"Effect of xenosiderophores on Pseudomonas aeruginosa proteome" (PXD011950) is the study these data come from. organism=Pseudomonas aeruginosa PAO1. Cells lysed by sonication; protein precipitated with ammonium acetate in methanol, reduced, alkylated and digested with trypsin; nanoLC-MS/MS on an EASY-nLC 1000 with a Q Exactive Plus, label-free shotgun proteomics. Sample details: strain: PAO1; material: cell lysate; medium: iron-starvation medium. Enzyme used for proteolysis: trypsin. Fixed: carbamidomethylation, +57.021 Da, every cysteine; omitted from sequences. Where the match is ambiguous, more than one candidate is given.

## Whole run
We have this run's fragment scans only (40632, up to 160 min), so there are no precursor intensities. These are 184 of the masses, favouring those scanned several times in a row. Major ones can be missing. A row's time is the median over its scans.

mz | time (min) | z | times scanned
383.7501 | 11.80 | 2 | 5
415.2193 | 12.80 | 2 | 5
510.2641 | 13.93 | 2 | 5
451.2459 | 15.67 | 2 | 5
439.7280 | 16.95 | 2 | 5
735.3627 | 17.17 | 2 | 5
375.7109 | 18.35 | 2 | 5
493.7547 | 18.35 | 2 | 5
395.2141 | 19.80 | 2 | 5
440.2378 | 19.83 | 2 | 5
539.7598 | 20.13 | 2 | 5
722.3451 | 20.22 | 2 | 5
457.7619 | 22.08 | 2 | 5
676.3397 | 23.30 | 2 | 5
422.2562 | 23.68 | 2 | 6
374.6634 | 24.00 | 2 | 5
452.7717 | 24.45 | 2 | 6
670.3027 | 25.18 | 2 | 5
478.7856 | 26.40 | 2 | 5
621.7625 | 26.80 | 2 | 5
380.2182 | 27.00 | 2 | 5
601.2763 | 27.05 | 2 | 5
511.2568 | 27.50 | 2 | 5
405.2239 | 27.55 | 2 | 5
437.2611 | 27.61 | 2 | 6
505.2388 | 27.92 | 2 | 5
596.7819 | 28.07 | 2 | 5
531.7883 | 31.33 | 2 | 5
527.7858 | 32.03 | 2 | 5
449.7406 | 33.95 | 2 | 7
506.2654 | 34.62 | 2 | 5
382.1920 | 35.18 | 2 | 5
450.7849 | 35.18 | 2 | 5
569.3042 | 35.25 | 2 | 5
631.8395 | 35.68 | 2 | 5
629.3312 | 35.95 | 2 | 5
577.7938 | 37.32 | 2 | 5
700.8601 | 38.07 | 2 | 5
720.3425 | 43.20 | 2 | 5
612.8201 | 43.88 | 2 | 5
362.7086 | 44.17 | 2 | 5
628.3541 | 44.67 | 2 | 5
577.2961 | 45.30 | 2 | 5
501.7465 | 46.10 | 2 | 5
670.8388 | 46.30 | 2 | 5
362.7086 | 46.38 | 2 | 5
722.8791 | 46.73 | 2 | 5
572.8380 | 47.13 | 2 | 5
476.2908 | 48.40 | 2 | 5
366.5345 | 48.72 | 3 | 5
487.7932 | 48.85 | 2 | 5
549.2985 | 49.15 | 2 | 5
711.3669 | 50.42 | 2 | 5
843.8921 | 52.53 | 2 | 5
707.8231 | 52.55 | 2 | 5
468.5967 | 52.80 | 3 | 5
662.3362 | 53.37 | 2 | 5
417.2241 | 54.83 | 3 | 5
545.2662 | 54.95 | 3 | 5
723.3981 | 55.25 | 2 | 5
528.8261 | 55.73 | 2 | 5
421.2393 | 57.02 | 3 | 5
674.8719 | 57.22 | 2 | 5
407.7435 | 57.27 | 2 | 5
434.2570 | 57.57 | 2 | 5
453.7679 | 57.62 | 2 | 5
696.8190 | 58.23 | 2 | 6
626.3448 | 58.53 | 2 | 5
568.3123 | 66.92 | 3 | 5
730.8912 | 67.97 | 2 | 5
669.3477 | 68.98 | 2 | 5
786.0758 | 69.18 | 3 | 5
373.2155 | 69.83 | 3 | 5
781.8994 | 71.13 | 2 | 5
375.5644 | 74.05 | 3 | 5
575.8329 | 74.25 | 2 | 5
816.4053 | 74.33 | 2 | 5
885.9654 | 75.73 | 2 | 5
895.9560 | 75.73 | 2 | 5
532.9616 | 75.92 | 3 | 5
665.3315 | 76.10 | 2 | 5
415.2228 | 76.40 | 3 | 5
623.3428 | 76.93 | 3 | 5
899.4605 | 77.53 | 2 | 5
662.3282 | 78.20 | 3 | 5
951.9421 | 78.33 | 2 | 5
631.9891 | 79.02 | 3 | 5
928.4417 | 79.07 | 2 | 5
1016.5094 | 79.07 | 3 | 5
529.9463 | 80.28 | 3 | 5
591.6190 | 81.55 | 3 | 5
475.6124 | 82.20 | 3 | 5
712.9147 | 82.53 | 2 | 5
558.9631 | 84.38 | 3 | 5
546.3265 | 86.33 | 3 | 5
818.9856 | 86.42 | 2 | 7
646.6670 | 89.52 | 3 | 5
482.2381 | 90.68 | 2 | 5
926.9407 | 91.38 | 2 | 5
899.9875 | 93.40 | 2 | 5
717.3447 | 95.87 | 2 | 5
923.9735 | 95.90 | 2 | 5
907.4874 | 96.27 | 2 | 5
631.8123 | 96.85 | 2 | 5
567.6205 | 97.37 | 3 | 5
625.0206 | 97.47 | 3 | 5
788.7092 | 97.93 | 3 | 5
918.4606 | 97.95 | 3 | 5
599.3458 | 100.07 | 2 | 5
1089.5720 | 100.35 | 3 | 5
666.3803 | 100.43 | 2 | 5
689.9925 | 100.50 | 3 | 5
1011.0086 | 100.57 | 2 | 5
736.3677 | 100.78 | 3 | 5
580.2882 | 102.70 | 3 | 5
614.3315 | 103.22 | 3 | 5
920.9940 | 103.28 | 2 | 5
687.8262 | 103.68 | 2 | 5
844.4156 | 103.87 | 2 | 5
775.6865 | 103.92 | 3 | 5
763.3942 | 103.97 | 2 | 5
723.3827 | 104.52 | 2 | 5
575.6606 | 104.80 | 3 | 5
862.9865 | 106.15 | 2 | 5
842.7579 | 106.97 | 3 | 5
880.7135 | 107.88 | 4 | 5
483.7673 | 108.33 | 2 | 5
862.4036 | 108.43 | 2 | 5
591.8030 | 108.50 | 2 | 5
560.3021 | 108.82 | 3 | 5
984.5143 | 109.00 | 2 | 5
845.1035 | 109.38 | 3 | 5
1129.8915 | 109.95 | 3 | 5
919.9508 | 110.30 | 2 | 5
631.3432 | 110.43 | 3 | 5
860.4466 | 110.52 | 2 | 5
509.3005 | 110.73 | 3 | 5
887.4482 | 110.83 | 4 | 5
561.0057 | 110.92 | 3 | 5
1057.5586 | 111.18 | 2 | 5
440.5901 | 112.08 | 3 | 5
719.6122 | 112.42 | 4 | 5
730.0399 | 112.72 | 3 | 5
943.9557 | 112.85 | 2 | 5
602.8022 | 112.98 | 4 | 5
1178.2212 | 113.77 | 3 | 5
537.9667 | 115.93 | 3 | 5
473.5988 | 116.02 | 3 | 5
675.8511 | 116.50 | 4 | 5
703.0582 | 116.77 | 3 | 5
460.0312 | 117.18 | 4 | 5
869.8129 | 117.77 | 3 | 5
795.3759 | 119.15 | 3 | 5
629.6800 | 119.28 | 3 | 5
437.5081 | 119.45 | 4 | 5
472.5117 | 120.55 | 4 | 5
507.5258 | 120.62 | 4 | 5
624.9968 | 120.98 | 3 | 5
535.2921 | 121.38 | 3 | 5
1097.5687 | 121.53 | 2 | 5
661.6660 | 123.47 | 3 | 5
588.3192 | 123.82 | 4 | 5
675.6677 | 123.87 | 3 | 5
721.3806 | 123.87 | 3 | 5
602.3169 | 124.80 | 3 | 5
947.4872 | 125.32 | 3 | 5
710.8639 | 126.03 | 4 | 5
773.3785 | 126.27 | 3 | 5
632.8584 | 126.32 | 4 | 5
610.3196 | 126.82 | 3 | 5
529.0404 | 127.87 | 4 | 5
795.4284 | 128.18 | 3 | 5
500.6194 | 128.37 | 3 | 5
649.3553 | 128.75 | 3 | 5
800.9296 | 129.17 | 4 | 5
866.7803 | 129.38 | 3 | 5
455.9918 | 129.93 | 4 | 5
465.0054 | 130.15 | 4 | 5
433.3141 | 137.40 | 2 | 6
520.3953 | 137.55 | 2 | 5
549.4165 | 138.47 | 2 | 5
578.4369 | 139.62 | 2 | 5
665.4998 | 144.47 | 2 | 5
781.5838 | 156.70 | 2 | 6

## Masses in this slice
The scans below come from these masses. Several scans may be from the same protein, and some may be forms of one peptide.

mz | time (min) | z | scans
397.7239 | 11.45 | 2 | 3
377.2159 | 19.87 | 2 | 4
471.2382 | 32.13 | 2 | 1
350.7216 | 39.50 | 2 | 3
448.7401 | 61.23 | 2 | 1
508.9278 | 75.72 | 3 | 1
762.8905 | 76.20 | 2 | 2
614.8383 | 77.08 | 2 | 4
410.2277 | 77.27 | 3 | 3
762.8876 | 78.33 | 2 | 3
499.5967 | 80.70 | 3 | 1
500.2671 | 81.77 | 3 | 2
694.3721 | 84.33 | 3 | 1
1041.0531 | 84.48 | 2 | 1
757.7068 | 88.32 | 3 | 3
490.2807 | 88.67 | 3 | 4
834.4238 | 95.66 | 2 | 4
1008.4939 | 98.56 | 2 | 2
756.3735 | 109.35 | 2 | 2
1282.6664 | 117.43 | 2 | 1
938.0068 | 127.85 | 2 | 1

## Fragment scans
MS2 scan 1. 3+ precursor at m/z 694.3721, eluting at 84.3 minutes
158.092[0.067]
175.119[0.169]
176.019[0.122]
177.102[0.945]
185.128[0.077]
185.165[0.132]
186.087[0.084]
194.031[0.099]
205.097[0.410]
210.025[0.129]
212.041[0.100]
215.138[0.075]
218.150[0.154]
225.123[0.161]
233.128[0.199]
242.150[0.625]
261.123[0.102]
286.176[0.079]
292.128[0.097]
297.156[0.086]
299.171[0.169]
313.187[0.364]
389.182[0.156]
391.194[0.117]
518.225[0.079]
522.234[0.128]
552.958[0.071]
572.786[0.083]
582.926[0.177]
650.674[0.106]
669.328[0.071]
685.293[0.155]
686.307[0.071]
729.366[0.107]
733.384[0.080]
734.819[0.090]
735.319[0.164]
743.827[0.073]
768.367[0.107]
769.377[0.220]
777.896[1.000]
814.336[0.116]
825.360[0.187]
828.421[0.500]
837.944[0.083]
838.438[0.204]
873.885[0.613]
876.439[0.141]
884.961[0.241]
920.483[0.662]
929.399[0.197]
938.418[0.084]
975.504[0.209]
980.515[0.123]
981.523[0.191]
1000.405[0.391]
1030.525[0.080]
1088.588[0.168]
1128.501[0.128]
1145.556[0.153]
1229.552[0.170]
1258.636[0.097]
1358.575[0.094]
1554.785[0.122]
Proposed sequence: LQALTPAQLDEAQRQAEAK [0.99]
Identified fragments: y2 (218.15) | b2-NH3 (225.12) | b2 (242.15) | int(ALT) (286.18) | int(PAQ) (297.16) | b3 (313.19) | y13^2 (729.37) | y14-NH3^2 (769.38) | y14^2 (777.90) | y15^2 (828.42) | y16^2 (884.96) | y17^2 (920.48) | y18-H2O^2 (975.50) | y9 (1030.53) | y10 (1145.56) | y11 (1258.64) | y14 (1554.79)
Further peaks fit a co-eluting peptide: GFEPYQETKGEEYMSER/3 at m/z 693.97, with y1 (175.12) | b2 (205.10) | y3 (391.19) | y4 (522.23) | y5 (685.29) | y6 (814.34) | y8 (1000.41) | y9 (1128.50) | y10 (1229.55)

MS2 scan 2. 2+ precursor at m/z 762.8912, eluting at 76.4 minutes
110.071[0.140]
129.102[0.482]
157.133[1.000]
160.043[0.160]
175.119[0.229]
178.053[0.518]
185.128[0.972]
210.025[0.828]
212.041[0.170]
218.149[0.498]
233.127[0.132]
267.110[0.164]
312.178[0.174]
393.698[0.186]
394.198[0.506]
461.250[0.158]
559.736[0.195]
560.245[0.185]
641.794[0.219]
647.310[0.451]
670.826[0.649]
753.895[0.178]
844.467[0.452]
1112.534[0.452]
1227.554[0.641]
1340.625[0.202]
Proposed sequence: ALLDSSYKYHEAK [0.90]
Identified fragments: imm. H (110.07) | y1-H2O (129.10) | a2 (157.13) | b2 (185.13) | y2 (218.15) | int(HE) (267.11) | y5 (647.31) | y11^2 (670.83) | y9 (1112.53) | y10 (1227.55)

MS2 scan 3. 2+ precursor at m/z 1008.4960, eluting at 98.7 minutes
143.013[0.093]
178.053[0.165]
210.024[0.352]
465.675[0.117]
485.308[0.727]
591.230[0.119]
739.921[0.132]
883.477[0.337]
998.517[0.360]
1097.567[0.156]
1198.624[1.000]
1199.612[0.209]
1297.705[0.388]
Proposed sequence: AFDEQQVTVDFNHPLAGK [0.90]
Identified fragments: y5 (485.31) | b5 (591.23) | y8 (883.48) | y9 (998.52) | y10 (1097.57) | y11 (1198.62) | y12 (1297.71)

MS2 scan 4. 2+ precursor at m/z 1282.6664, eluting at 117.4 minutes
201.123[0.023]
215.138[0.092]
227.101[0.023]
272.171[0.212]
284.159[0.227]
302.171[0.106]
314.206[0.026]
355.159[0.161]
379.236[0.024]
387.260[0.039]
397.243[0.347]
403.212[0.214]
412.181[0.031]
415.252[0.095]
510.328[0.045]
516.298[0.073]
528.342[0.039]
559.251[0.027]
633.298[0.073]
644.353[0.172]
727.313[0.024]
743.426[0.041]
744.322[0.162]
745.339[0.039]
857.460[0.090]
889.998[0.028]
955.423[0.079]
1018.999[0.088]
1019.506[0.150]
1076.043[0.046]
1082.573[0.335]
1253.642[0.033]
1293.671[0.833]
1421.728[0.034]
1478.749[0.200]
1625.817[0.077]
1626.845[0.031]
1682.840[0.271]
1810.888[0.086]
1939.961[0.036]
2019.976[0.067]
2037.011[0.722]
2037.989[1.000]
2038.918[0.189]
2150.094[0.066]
Proposed sequence: TLSILPEQGFGQPNPQNVQIMPR [0.99]
Identified fragments: int(LS) (201.12) | b2 (215.14) | int(PE) (227.10) | y2 (272.17) | b3-H2O (284.16) | b3 (302.17) | int(LSI) (314.21) | int(PEQ) (355.16) | a4 (387.26) | b4-H2O (397.24) | y3 (403.21) | int(PEQG) (412.18) | b4 (415.25) | b5-H2O (510.33) | y4 (516.30) | b5 (528.34) | int(PEQGF) (559.25) | y5 (644.35) | y6 (743.43) | y7 (857.46) | y18^2 (1019.00) | y18^2 isotope (1019.51) | y9 (1082.57) | b12-H2O (1253.64) | y11 (1293.67) | y12 (1421.73) | y13 (1478.75) | y14 (1625.82) | y15 (1682.84) | y16 (1810.89) | y18-NH3 (2019.98) | y18 (2037.01) | y19 (2150.09)

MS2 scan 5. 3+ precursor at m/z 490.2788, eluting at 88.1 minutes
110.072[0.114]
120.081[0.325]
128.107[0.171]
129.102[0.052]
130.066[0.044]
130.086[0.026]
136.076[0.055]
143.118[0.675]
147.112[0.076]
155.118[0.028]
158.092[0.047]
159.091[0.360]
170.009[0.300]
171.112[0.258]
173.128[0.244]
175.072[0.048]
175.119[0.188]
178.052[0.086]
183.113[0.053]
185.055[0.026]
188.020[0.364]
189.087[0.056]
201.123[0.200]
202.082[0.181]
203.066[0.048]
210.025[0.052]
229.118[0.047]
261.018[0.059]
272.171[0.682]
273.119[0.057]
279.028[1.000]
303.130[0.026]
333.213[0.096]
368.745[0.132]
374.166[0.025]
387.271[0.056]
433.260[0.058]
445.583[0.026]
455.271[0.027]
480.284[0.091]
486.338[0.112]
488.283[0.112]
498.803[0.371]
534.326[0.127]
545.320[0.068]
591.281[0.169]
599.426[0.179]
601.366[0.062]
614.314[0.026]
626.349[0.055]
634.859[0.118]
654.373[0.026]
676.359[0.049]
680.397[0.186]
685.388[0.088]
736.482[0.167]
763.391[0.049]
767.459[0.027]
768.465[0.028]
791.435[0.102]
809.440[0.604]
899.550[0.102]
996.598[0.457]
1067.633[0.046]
Proposed sequence: VTSNAPYHLVLVR [0.99]
Identified fragments: imm. H (110.07) | imm. Y (136.08) | y1-NH3 (158.09) | a2 (173.13) | y1 (175.12) | b2-H2O (183.11) | b2 (201.12) | int(SNA) (273.12) | int(TSN) (303.13) | y6^2 (368.75) | int(TSNA) (374.17) | y3 (387.27) | y4 (486.34) | y8^2 (498.80) | y9^2 (534.33) | y5 (599.43) | y11-NH3^2 (626.35) | y11^2 (634.86) | y12^2 (685.39) | y6 (736.48) | y7 (899.55) | y8 (996.60) | y9 (1067.63)
Further peaks fit a co-eluting peptide: AVESLFSVK/2 at m/z 490.28, with y1 (147.11) | b2 (171.11) | y3 (333.21) | y4 (480.28) | y6 (680.40) | y7 (809.44)

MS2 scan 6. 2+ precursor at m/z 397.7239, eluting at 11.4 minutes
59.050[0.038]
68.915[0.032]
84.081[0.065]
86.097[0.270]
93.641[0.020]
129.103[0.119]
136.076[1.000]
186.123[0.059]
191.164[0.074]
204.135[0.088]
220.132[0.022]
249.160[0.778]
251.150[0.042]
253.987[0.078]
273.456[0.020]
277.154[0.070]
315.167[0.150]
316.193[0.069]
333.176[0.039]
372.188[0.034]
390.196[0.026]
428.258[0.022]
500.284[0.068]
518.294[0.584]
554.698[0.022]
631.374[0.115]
Proposed sequence: YIGKEGK [0.95]
Identified fragments: imm. K-NH3 (84.08) | imm. L/I (86.10) | y1-H2O (129.10) | imm. Y (136.08) | y2-H2O (186.12) | y2 (204.14) | a2 (249.16) | b2 (277.15) | y3-H2O (315.17) | y6^2 (316.19) | y3 (333.18) | int(GKEG) (372.19) | y5-H2O (500.28) | y5 (518.29) | y6 (631.37)

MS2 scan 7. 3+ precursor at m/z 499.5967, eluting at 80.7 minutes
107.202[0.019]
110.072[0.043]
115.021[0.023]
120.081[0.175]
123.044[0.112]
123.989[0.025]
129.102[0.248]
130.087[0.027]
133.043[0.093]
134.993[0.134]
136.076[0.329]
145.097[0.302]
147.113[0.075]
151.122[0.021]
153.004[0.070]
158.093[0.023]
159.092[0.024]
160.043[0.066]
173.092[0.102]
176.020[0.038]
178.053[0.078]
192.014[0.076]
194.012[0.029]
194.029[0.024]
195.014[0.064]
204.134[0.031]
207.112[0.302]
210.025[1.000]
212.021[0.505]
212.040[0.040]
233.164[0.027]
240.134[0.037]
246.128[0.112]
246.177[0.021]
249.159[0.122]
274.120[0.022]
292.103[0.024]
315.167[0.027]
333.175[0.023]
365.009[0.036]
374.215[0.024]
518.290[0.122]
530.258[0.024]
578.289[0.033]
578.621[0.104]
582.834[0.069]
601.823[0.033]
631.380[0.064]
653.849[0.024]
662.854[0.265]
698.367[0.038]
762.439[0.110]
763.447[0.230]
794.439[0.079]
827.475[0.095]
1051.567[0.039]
Against scan 6, the neutral mass is about 702.34 Da heavier. Recurring here: that scan's y2, y3, y5 and y6.
Proposed sequence: TACIEKYIGKEGK [0.99]
Identified fragments: y1-H2O (129.10) | y1-NH3 (130.09) | imm. C(cam) (133.04) | imm. Y (136.08) | a2 (145.10) | y1 (147.11) | b2 (173.09) | y2 (204.13) | y3-H2O (315.17) | y3 (333.18) | y5 (518.29) | y10^2 (582.83) | y6 (631.38) | y11-H2O^2 (653.85) | y11^2 (662.85) | y12^2 (698.37) | y7 (794.44) | y9 (1051.57)

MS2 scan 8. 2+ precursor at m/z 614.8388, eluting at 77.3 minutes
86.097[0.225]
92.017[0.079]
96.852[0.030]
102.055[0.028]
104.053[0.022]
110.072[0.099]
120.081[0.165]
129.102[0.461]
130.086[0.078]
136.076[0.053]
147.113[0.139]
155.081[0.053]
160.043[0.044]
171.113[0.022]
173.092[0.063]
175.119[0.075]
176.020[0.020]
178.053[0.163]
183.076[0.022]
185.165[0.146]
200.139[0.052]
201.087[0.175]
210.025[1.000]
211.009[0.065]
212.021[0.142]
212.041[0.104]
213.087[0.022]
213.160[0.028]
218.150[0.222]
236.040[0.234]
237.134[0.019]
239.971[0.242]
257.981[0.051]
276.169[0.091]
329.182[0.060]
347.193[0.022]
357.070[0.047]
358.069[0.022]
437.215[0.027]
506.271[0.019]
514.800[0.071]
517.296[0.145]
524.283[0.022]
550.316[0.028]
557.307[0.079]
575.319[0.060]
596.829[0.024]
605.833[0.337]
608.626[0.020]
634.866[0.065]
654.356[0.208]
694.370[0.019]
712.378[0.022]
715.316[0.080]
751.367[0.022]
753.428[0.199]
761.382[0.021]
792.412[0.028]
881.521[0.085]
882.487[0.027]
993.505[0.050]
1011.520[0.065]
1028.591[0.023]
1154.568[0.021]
Proposed sequence: EAFKVHGIEAK [0.99]
Identified fragments: imm. L/I (86.10) | a1 (102.06) | imm. H (110.07) | imm. F (120.08) | y1-H2O (129.10) | y1-NH3 (130.09) | y1 (147.11) | int(GI) (171.11) | a2 (173.09) | b2-H2O (183.08) | y2-H2O (200.14) | b2 (201.09) | y2 (218.15) | int(VH) (237.13) | int(FK) (276.17) | y3-H2O (329.18) | y3 (347.19) | int(HGIE) (437.22) | b9^2 (506.27) | y9^2 (514.80) | y5 (517.30) | y10^2 (550.32) | b5-H2O (557.31) | b5 (575.32) | prec-H2O^2 (605.83) | y6 (654.36) | b6-H2O (694.37) | b6 (712.38) | y7 (753.43) | y8 (881.52) | b8 (882.49) | b9-H2O (993.51) | b9 (1011.52) | y9 (1028.59)

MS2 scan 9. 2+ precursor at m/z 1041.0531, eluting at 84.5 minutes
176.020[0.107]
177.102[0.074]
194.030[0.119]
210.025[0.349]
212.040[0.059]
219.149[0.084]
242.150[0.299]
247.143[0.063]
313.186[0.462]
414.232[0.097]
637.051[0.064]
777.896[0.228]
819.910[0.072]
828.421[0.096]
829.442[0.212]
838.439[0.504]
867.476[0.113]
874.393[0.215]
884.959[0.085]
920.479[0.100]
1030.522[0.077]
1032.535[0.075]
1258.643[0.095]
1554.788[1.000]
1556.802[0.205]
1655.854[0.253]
Same neutral mass as scan 1, at another charge and at about the same time. Recurring here: that scan's b3, y9, y11, y14, y14^2, y15^2, y16^2 and y17^2.
Proposed sequence: LQALTPAQLDEAQRQAEAK [0.90]
Identified fragments: b2 (242.15) | b3 (313.19) | int(QALT) (414.23) | y14^2 (777.90) | y15-NH3^2 (819.91) | y15^2 (828.42) | y16^2 (884.96) | y17^2 (920.48) | y9 (1030.52) | prec-NH3^2 (1032.54) | y11 (1258.64) | y14 (1554.79)

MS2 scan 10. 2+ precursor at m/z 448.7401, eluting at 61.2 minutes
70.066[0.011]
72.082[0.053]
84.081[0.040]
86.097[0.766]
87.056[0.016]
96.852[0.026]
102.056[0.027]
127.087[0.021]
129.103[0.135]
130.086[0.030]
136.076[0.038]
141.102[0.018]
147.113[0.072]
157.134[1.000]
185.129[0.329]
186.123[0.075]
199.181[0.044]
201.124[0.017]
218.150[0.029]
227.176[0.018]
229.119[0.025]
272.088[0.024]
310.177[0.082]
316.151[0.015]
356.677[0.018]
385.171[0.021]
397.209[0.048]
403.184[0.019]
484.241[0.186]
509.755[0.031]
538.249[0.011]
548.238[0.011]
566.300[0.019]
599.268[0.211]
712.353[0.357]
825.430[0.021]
Relative to scan 2, the neutral mass is about 628.30 Da lighter. Recurring here: scan 2's b2. Shifted by that mass, divided by the ion's charge: that scan's y9 to 484.24 (y4 here), y11^2 to 356.68 (y6^2 here).
Proposed sequence: ALLDSSYK [0.99]
Identified fragments: imm. K-NH3 (84.08) | imm. L/I (86.10) | y1-H2O (129.10) | y1-NH3 (130.09) | imm. Y (136.08) | y1 (147.11) | a2 (157.13) | b2 (185.13) | int(LL-CO) (199.18) | int(LD-CO) (201.12) | int(LL) (227.18) | int(LD) (229.12) | y2 (310.18) | int(LDS) (316.15) | y6^2 (356.68) | y3 (397.21) | int(LDSS) (403.18) | y4 (484.24) | y5 (599.27) | y6 (712.35) | y7 (825.43)

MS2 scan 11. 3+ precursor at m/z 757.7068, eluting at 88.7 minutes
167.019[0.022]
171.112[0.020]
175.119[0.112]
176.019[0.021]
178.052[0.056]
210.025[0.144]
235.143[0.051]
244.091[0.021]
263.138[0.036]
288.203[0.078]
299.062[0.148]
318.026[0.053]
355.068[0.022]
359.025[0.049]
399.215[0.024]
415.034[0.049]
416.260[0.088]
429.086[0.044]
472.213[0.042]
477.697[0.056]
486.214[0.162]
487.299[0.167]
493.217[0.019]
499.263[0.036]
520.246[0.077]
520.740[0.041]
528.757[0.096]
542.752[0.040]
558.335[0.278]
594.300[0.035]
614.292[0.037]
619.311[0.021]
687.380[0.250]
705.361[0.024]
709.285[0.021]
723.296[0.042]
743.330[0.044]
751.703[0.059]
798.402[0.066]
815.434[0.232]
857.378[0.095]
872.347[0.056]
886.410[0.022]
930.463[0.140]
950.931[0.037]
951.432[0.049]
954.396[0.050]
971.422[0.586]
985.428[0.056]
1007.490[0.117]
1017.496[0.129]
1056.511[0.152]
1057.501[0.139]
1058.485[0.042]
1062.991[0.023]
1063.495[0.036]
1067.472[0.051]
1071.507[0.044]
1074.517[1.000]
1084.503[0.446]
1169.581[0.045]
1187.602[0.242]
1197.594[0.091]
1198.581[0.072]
Proposed sequence: VYVHDENNLIGSDQEAAQLR [0.99]
Identified fragments: int(IG) (171.11) | y1 (175.12) | a2 (235.14) | int(EN) (244.09) | b2 (263.14) | y2 (288.20) | y7-H2O^2 (399.22) | y3 (416.26) | b8-NH3^2 (477.70) | b8^2 (486.21) | y4 (487.30) | b4 (499.26) | y10-H2O^2 (528.76) | b9^2 (542.75) | y5 (558.34) | y11^2 (594.30) | b5 (614.29) | y6 (687.38) | b6 (743.33) | prec-H2O^3 (751.70) | y7-NH3 (798.40) | y7 (815.43) | b7 (857.38) | y8 (930.46) | b8-NH3 (954.40) | b8 (971.42) | y9 (1017.50) | y10-H2O (1056.51) | y10-NH3 (1057.50) | b9-NH3 (1067.47) | y10 (1074.52) | b9 (1084.50) | y11-H2O (1169.58) | y11 (1187.60) | b10 (1197.59)

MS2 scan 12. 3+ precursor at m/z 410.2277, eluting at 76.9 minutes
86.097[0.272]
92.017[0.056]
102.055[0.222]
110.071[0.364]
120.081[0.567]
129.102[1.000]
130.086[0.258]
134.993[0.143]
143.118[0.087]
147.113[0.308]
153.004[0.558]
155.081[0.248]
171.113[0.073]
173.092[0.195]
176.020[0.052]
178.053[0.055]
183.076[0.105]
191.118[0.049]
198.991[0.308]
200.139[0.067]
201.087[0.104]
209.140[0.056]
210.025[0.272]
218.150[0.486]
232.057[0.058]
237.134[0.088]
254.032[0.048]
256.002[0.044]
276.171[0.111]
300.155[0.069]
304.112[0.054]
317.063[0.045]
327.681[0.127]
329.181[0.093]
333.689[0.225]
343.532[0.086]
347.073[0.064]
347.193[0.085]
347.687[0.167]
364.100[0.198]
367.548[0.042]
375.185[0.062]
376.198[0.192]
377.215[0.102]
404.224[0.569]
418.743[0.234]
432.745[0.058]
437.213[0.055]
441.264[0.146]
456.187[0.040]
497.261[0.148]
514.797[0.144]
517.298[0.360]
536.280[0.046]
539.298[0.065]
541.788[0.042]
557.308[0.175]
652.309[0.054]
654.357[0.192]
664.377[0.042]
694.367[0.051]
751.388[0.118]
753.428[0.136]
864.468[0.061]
The same neutral mass as scan 8, at another charge and at about the same time. Recurring here: that scan's b2, y1, y2, y3, y5, y6, y7 and y9^2.
Proposed sequence: EAFKVHGIEAK [0.99]
Identified fragments: imm. L/I (86.10) | a1 (102.06) | imm. H (110.07) | imm. F (120.08) | y1-H2O (129.10) | y1-NH3 (130.09) | int(GI-CO) (143.12) | y1 (147.11) | int(GI) (171.11) | a2 (173.09) | b2-H2O (183.08) | y2-H2O (200.14) | b2 (201.09) | int(VH-CO) (209.14) | y2 (218.15) | int(VH) (237.13) | int(FK) (276.17) | int(GIE) (300.16) | y6^2 (327.68) | y3-H2O (329.18) | y9^3 (343.53) | y3 (347.19) | b6-H2O^2 (347.69) | b7-H2O^2 (376.20) | y7^2 (377.22) | prec-H2O^3 (404.22) | int(HGIE) (437.21) | y8^2 (441.26) | b9-H2O^2 (497.26) | y9^2 (514.80) | y5 (517.30) | b10^2 (541.79) | b5-H2O (557.31) | y6 (654.36) | b6-H2O (694.37) | b7-H2O (751.39) | y7 (753.43) | b8-H2O (864.47)

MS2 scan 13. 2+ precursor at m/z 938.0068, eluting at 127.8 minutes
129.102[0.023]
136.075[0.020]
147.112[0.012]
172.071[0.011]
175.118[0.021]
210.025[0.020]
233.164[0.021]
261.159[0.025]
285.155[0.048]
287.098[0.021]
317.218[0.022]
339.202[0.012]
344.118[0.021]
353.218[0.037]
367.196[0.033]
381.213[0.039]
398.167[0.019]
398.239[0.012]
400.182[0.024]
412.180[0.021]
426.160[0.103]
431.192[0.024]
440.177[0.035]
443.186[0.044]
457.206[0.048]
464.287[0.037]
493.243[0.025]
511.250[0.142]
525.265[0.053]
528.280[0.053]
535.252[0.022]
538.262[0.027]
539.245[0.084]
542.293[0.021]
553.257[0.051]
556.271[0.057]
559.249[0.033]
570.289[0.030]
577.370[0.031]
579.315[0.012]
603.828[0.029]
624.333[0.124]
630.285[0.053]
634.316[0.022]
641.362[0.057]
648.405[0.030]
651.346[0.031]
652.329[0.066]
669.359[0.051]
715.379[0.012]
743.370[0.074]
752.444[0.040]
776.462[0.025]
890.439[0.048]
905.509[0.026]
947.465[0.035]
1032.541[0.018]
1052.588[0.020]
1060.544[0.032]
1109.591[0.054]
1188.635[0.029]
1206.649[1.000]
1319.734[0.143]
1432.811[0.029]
Proposed sequence: VGDGNLLPGFEQALFGLK [0.99]
Identified fragments: a2 (129.10) | y1 (147.11) | int(GN) (172.07) | int(LF-CO) (233.16) | int(LF) (261.16) | int(GNL) (285.16) | int(DGN) (287.10) | y3 (317.22) | int(GDGN) (344.12) | int(GNLL) (398.24) | int(DGNL) (400.18) | b5-NH3 (426.16) | int(PGFE) (431.19) | b5 (443.19) | y4 (464.29) | a6 (528.28) | b6-H2O (538.26) | b6-NH3 (539.25) | b6 (556.27) | int(PGFEQ) (559.25) | y5 (577.37) | y11^2 (603.83) | int(PGFEQA) (630.29) | a7 (641.36) | y6 (648.41) | b7-H2O (651.35) | b7-NH3 (652.33) | b7 (669.36) | y7 (776.46) | y8 (905.51) | y9 (1052.59) | y10 (1109.59) | y11-H2O (1188.64) | y11 (1206.65) | y12 (1319.73) | y13 (1432.81)

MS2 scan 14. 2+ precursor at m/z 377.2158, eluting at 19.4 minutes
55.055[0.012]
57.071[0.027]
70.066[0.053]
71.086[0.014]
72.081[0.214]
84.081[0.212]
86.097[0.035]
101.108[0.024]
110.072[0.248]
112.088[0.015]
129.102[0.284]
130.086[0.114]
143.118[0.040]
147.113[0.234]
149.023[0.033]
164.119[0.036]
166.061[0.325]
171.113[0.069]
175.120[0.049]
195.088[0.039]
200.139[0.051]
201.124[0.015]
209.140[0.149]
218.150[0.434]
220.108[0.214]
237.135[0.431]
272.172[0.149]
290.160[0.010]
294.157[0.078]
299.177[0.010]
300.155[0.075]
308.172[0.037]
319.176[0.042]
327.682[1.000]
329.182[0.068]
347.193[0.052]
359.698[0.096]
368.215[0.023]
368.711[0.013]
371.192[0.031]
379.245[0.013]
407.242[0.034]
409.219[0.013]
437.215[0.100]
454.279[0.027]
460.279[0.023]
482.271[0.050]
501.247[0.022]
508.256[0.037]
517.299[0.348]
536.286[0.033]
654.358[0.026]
Relative to scan 12, the neutral mass is about 475.24 Da lighter. Recurring here: that scan's y1, y2, y3, y5, y6 and y6^2.
Proposed sequence: VHGIEAK [0.99]
Identified fragments: imm. V (72.08) | imm. K-NH3 (84.08) | imm. L/I (86.10) | imm. K (101.11) | imm. H (110.07) | y1-H2O (129.10) | y1-NH3 (130.09) | int(GI-CO) (143.12) | y1 (147.11) | int(GI) (171.11) | int(HG) (195.09) | y2-H2O (200.14) | y2-NH3 (201.12) | a2 (209.14) | y2 (218.15) | b2 (237.14) | b3 (294.16) | int(GIE) (300.16) | int(HGI) (308.17) | y6^2 (327.68) | y3-H2O (329.18) | y3 (347.19) | prec-H2O^2 (368.22) | int(GIEA) (371.19) | a4 (379.25) | b4 (407.24) | int(HGIE) (437.22) | y4 (460.28) | y5 (517.30) | b5 (536.29) | y6 (654.36)

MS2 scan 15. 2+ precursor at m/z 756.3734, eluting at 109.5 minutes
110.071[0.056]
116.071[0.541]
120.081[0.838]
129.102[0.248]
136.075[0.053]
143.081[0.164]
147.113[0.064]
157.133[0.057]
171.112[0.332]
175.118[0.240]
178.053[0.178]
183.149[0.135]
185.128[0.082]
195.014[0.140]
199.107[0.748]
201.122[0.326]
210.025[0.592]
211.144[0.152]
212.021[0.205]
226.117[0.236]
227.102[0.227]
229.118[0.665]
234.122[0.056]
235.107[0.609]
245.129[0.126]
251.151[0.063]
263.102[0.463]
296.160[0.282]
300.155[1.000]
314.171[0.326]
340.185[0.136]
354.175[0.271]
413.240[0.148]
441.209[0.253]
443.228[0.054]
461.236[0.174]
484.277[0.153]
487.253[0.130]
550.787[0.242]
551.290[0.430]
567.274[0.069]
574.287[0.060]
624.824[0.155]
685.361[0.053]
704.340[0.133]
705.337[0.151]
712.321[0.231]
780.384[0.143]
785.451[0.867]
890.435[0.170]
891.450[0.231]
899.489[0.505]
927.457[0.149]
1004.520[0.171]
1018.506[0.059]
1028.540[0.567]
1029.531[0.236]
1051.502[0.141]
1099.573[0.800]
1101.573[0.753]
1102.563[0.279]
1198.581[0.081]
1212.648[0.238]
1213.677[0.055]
Proposed sequence: AAEPQQSPIEFPTP [0.90]
Identified fragments: y1 (116.07) | imm. F (120.08) | b2 (143.08) | y2-H2O (199.11) | y3-H2O (296.16) | y3 (314.17) | int(PIE) (340.19) | int(PQQ) (354.18) | int(PQQS) (441.21) | y4-H2O (443.23) | y4 (461.24) | int(PIEF) (487.25) | y6-H2O (685.36) | b7 (712.32) | b10 (1051.50) | b11 (1198.58)
Further peaks fit a co-eluting peptide: DLALAENPELASLR/2 at m/z 756.41, with y1 (175.12) | b2 (229.12) | b3 (300.16) | b4 (413.24) | b5 (484.28) | y7 (785.45) | y8 (899.49) | y9 (1028.54) | y10 (1099.57)

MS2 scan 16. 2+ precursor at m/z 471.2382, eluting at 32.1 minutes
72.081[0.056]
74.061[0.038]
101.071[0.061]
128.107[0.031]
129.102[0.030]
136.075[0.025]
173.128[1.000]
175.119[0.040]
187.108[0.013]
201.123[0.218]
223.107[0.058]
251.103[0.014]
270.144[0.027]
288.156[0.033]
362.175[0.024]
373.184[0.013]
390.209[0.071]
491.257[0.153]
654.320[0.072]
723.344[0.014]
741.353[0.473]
Proposed sequence: TVSYTGSAR [0.99]
Identified fragments: imm. V (72.08) | a1 (74.06) | imm. Y (136.08) | a2 (173.13) | y1 (175.12) | int(VS) (187.11) | b2 (201.12) | int(SY-CO) (223.11) | int(SY) (251.10) | b3-H2O (270.14) | b3 (288.16) | y7-H2O^2 (362.18) | y4-NH3 (373.18) | y4 (390.21) | y5 (491.26) | y6 (654.32) | y7-H2O (723.34) | y7 (741.35)

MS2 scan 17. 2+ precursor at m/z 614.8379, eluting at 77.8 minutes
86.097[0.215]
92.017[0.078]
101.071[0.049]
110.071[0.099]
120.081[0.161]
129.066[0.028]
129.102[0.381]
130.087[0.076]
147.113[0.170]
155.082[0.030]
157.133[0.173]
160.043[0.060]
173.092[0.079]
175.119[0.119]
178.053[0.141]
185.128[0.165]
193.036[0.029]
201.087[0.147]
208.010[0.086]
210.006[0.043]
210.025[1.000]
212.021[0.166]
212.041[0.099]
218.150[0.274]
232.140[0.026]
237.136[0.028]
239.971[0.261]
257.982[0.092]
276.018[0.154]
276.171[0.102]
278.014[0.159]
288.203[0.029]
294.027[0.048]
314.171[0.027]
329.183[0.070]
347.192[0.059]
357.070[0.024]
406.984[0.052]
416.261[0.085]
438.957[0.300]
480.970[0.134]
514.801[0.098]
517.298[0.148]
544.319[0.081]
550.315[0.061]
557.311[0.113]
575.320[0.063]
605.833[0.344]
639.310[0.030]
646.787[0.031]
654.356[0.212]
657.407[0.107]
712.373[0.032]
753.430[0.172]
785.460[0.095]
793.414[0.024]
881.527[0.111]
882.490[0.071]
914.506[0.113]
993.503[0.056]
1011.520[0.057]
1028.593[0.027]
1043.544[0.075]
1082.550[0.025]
The same neutral mass as scan 12, at another charge. The peaks in common include scan 12's b2, y1, y2, y3, y5, y6, y7 and y9^2.
Proposed sequence: EAFKVHGIEAK [0.99]
Identified fragments: imm. L/I (86.10) | imm. H (110.07) | imm. F (120.08) | y1-H2O (129.10) | y1-NH3 (130.09) | y1 (147.11) | a2 (173.09) | b2 (201.09) | y2 (218.15) | int(IEA) (314.17) | y3-H2O (329.18) | y3 (347.19) | y9^2 (514.80) | y5 (517.30) | y10^2 (550.32) | b5-H2O (557.31) | b5 (575.32) | prec-H2O^2 (605.83) | y6 (654.36) | b6 (712.37) | y7 (753.43) | y8 (881.53) | b8 (882.49) | b9-H2O (993.50) | b9 (1011.52) | y9 (1028.59) | b10 (1082.55)

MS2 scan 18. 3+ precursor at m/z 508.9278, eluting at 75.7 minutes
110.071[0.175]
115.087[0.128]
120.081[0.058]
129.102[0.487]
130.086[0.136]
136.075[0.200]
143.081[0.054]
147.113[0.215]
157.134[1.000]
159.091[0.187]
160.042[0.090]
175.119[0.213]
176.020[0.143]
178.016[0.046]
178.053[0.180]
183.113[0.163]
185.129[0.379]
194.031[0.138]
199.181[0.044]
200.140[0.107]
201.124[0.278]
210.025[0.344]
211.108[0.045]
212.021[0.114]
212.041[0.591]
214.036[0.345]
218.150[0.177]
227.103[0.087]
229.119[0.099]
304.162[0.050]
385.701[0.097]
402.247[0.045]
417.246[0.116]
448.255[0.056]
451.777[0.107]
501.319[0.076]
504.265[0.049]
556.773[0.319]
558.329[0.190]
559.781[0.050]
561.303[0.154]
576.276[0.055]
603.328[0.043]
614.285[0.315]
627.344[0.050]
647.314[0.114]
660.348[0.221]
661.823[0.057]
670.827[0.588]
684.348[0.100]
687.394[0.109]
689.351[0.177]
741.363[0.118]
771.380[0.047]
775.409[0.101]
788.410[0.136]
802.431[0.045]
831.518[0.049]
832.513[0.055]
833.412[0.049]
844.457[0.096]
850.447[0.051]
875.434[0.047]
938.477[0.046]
Same neutral mass as scan 2, in a different charge state. The peaks in common include scan 2's b2, y2, y5 and y11^2.
Proposed sequence: ALLDSSYKYHEAK [0.99]
Identified fragments: imm. H (110.07) | y1-H2O (129.10) | y1-NH3 (130.09) | imm. Y (136.08) | y1 (147.11) | a2 (157.13) | b2 (185.13) | y2-H2O (200.14) | y2-NH3 (201.12) | y2 (218.15) | int(LD) (229.12) | y9^2 (556.77) | y10^2 (614.29) | y5 (647.31) | y11-H2O^2 (661.82) | y11^2 (670.83) | y6 (775.41) | y7 (938.48)

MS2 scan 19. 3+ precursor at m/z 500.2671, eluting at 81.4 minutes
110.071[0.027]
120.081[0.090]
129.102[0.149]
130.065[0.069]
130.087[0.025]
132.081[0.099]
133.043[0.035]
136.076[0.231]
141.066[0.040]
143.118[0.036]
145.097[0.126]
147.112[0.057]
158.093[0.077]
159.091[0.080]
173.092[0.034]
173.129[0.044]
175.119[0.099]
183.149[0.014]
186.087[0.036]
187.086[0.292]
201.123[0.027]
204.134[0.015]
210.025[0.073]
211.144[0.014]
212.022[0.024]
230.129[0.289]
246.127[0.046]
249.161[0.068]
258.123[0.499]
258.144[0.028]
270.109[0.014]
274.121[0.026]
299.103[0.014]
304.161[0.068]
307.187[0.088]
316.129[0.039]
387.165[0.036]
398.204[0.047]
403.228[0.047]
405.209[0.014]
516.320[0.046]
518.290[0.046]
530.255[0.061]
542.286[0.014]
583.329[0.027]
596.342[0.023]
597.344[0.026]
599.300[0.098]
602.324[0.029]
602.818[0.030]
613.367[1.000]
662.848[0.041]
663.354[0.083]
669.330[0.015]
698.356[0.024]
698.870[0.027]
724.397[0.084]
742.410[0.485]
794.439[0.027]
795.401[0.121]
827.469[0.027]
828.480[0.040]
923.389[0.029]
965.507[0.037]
Proposed sequence: TACIEKYIGKEGK selected as M+2 [0.99]
Identified fragments: y1-H2O (129.10) | y1-NH3 (130.09) | imm. C(cam) (133.04) | imm. Y (136.08) | a2 (145.10) | y1 (147.11) | b2 (173.09) | y2 (204.13) | y6-H2O^2 (307.19) | y5 (518.29) | y6-H2O (613.37) | y11^2 (662.85) | y11^2 isotope (663.35) | y7 (794.44)

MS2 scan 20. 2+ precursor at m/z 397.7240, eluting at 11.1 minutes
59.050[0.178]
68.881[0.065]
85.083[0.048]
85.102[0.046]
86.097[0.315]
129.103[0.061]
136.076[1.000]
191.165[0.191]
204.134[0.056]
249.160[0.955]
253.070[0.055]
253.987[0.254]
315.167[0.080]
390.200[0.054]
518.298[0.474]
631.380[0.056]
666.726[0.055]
Same precursor as scan 6 and at about the same time. Shared peaks include scan 6's y2, y5 and y6.
Proposed sequence: YIGKEGK [0.95]
Identified fragments: imm. L/I (86.10) | y1-H2O (129.10) | imm. Y (136.08) | y2 (204.13) | a2 (249.16) | y3-H2O (315.17) | y5 (518.30) | y6 (631.38)

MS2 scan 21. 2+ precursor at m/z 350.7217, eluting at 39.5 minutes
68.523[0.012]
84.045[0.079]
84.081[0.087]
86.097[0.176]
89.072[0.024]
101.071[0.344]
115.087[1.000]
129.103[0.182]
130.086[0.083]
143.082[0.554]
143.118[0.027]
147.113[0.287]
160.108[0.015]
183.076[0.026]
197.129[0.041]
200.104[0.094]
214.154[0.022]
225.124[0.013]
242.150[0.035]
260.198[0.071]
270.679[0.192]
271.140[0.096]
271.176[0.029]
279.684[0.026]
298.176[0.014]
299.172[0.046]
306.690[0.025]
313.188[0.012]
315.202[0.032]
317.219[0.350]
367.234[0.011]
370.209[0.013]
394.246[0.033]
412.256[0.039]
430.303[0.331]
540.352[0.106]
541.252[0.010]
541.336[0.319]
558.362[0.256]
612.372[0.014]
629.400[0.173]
Proposed sequence: AAQLGLK [0.99]
Identified fragments: imm. Q-NH3 (84.05) | imm. K-NH3 (84.08) | imm. L/I (86.10) | imm. Q (101.07) | a2 (115.09) | y1-H2O (129.10) | y1-NH3 (130.09) | b2 (143.08) | y1 (147.11) | int(AQ) (200.10) | int(QL-CO) (214.15) | int(QL) (242.15) | y2 (260.20) | b3 (271.14) | y5^2 (279.68) | int(QLG) (299.17) | y6-NH3^2 (306.69) | int(AQL) (313.19) | y6^2 (315.20) | y3 (317.22) | int(AQLG) (370.21) | int(QLGL) (412.26) | y4 (430.30) | y5-NH3 (541.34) | y5 (558.36) | y6-NH3 (612.37) | y6 (629.40)

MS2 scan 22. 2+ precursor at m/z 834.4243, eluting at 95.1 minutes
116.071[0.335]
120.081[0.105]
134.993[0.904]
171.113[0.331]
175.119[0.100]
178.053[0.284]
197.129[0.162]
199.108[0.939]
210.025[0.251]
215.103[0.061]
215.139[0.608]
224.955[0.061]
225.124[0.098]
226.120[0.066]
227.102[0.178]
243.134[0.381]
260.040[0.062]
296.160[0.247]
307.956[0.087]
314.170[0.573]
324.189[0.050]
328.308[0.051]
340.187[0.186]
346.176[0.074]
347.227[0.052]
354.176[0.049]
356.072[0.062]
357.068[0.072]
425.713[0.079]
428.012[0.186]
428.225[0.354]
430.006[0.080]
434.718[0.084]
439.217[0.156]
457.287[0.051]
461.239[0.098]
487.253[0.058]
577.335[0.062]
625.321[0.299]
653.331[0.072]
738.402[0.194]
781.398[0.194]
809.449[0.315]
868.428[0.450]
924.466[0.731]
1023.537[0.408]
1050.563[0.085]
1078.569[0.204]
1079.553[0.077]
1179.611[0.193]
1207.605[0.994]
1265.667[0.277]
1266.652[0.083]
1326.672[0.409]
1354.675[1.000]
Relative to scan 15, this peptide measures about 156.10 Da heavier. Recurring here: scan 15's y1, y3 and y4. Moved by the same mass: that scan's b7 to 868.43 (b8 here), b10 to 1207.61 (b11 here), b11 to 1354.68 (b12 here).
Proposed sequence: RAAEPQQSPIEFPTP [0.99]
Identified fragments: y1 (116.07) | imm. F (120.08) | y2-H2O (199.11) | int(IE-CO) (215.14) | int(IE-H2O) (225.12) | int(PQ) (226.12) | int(EP) (227.10) | int(IE) (243.13) | y3-H2O (296.16) | y3 (314.17) | int(PIE) (340.19) | int(FPT) (346.18) | int(PQQ) (354.18) | b8-H2O^2 (425.71) | b4 (428.23) | b8^2 (434.72) | y4 (461.24) | int(PIEF) (487.25) | b6 (653.33) | b7 (781.40) | b8 (868.43) | a10 (1050.56) | b10 (1078.57) | a11 (1179.61) | b11 (1207.61) | a12 (1326.67) | b12 (1354.68)

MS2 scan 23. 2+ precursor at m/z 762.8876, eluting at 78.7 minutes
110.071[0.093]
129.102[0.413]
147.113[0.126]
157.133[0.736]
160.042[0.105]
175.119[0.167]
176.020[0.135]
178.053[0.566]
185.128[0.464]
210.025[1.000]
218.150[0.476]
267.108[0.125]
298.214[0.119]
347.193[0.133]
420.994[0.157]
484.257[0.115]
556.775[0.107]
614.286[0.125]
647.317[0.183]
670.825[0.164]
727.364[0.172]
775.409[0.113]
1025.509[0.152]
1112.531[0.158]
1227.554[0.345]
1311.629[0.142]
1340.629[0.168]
Same neutral mass as scan 18, at another charge, but 3 min later. Shared peaks include scan 18's b2, y1, y2, y5, y6, y9^2, y10^2 and y11^2.
Proposed sequence: ALLDSSYKYHEAK [0.99]
Identified fragments: imm. H (110.07) | y1-H2O (129.10) | y1 (147.11) | a2 (157.13) | b2 (185.13) | y2 (218.15) | int(HE) (267.11) | b3 (298.21) | y3 (347.19) | y4 (484.26) | y9^2 (556.78) | y10^2 (614.29) | y5 (647.32) | y11^2 (670.83) | y12^2 (727.36) | y6 (775.41) | y8 (1025.51) | y9 (1112.53) | y10 (1227.55) | y11 (1340.63)

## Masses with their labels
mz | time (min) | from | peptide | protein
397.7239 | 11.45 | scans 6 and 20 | YIGKEGK | lpdG
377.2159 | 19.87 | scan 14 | VHGIEAK | lpdG
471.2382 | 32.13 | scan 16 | TVSYTGSAR | lptE
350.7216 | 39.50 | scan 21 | AAQLGLK | lpdG
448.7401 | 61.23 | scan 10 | ALLDSSYK | lpdG
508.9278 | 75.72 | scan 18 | ALLDSSYKYHEAK | lpdG
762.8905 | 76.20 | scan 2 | ALLDSSYKYHEAK | lpdG
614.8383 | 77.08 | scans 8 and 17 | EAFKVHGIEAK | lpdG
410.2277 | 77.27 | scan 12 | EAFKVHGIEAK | lpdG
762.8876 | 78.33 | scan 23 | ALLDSSYKYHEAK | lpdG
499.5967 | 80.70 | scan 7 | TACIEKYIGKEGK | lpdG
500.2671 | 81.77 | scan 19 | TACIEKYIGKEGK selected as M+2 | lpdG
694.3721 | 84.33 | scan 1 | LQALTPAQLDEAQRQAEAK | lptE
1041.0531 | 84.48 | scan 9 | LQALTPAQLDEAQRQAEAK | lptE
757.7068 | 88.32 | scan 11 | VYVHDENNLIGSDQEAAQLR | lptE
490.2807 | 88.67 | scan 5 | VTSNAPYHLVLVR | lptE
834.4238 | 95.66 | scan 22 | RAAEPQQSPIEFPTP | lptE
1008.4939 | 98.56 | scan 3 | AFDEQQVTVDFNHPLAGK | Peptidyl-prolyl cis-trans isomerase (Q9HVM6)
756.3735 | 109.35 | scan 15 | AAEPQQSPIEFPTP | lptE
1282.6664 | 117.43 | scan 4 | TLSILPEQGFGQPNPQNVQIMPR | Peptidyl-prolyl cis-trans isomerase (Q9HVM6)
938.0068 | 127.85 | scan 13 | VGDGNLLPGFEQALFGLK | Peptidyl-prolyl cis-trans isomerase (Q9HVM6)

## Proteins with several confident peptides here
- Scans 1, 5, 9, 11, 15, 16 and 22: 6 peptides of LPS-assembly lipoprotein LptE (lptE, Q9HX32). These scans cover residues 63-75, 82-90, 122-141, 156-174 and 193-207 of its 207 residues.
- Scans 2, 6, 7, 8, 10, 12, 14, 17, 18, 19, 20, 21 and 23: 7 peptides of Dihydrolipoyl dehydrogenase (lpdG, Q9I3D1). These scans cover residues 23-42 and 59-82 of its 478 residues.
- Scans 3, 4 and 13: 3 peptides of Peptidyl-prolyl cis-trans isomerase (PA4558, Q9HVM6). These scans cover residues 40-57, 63-85 and 115-132 of its 146 residues.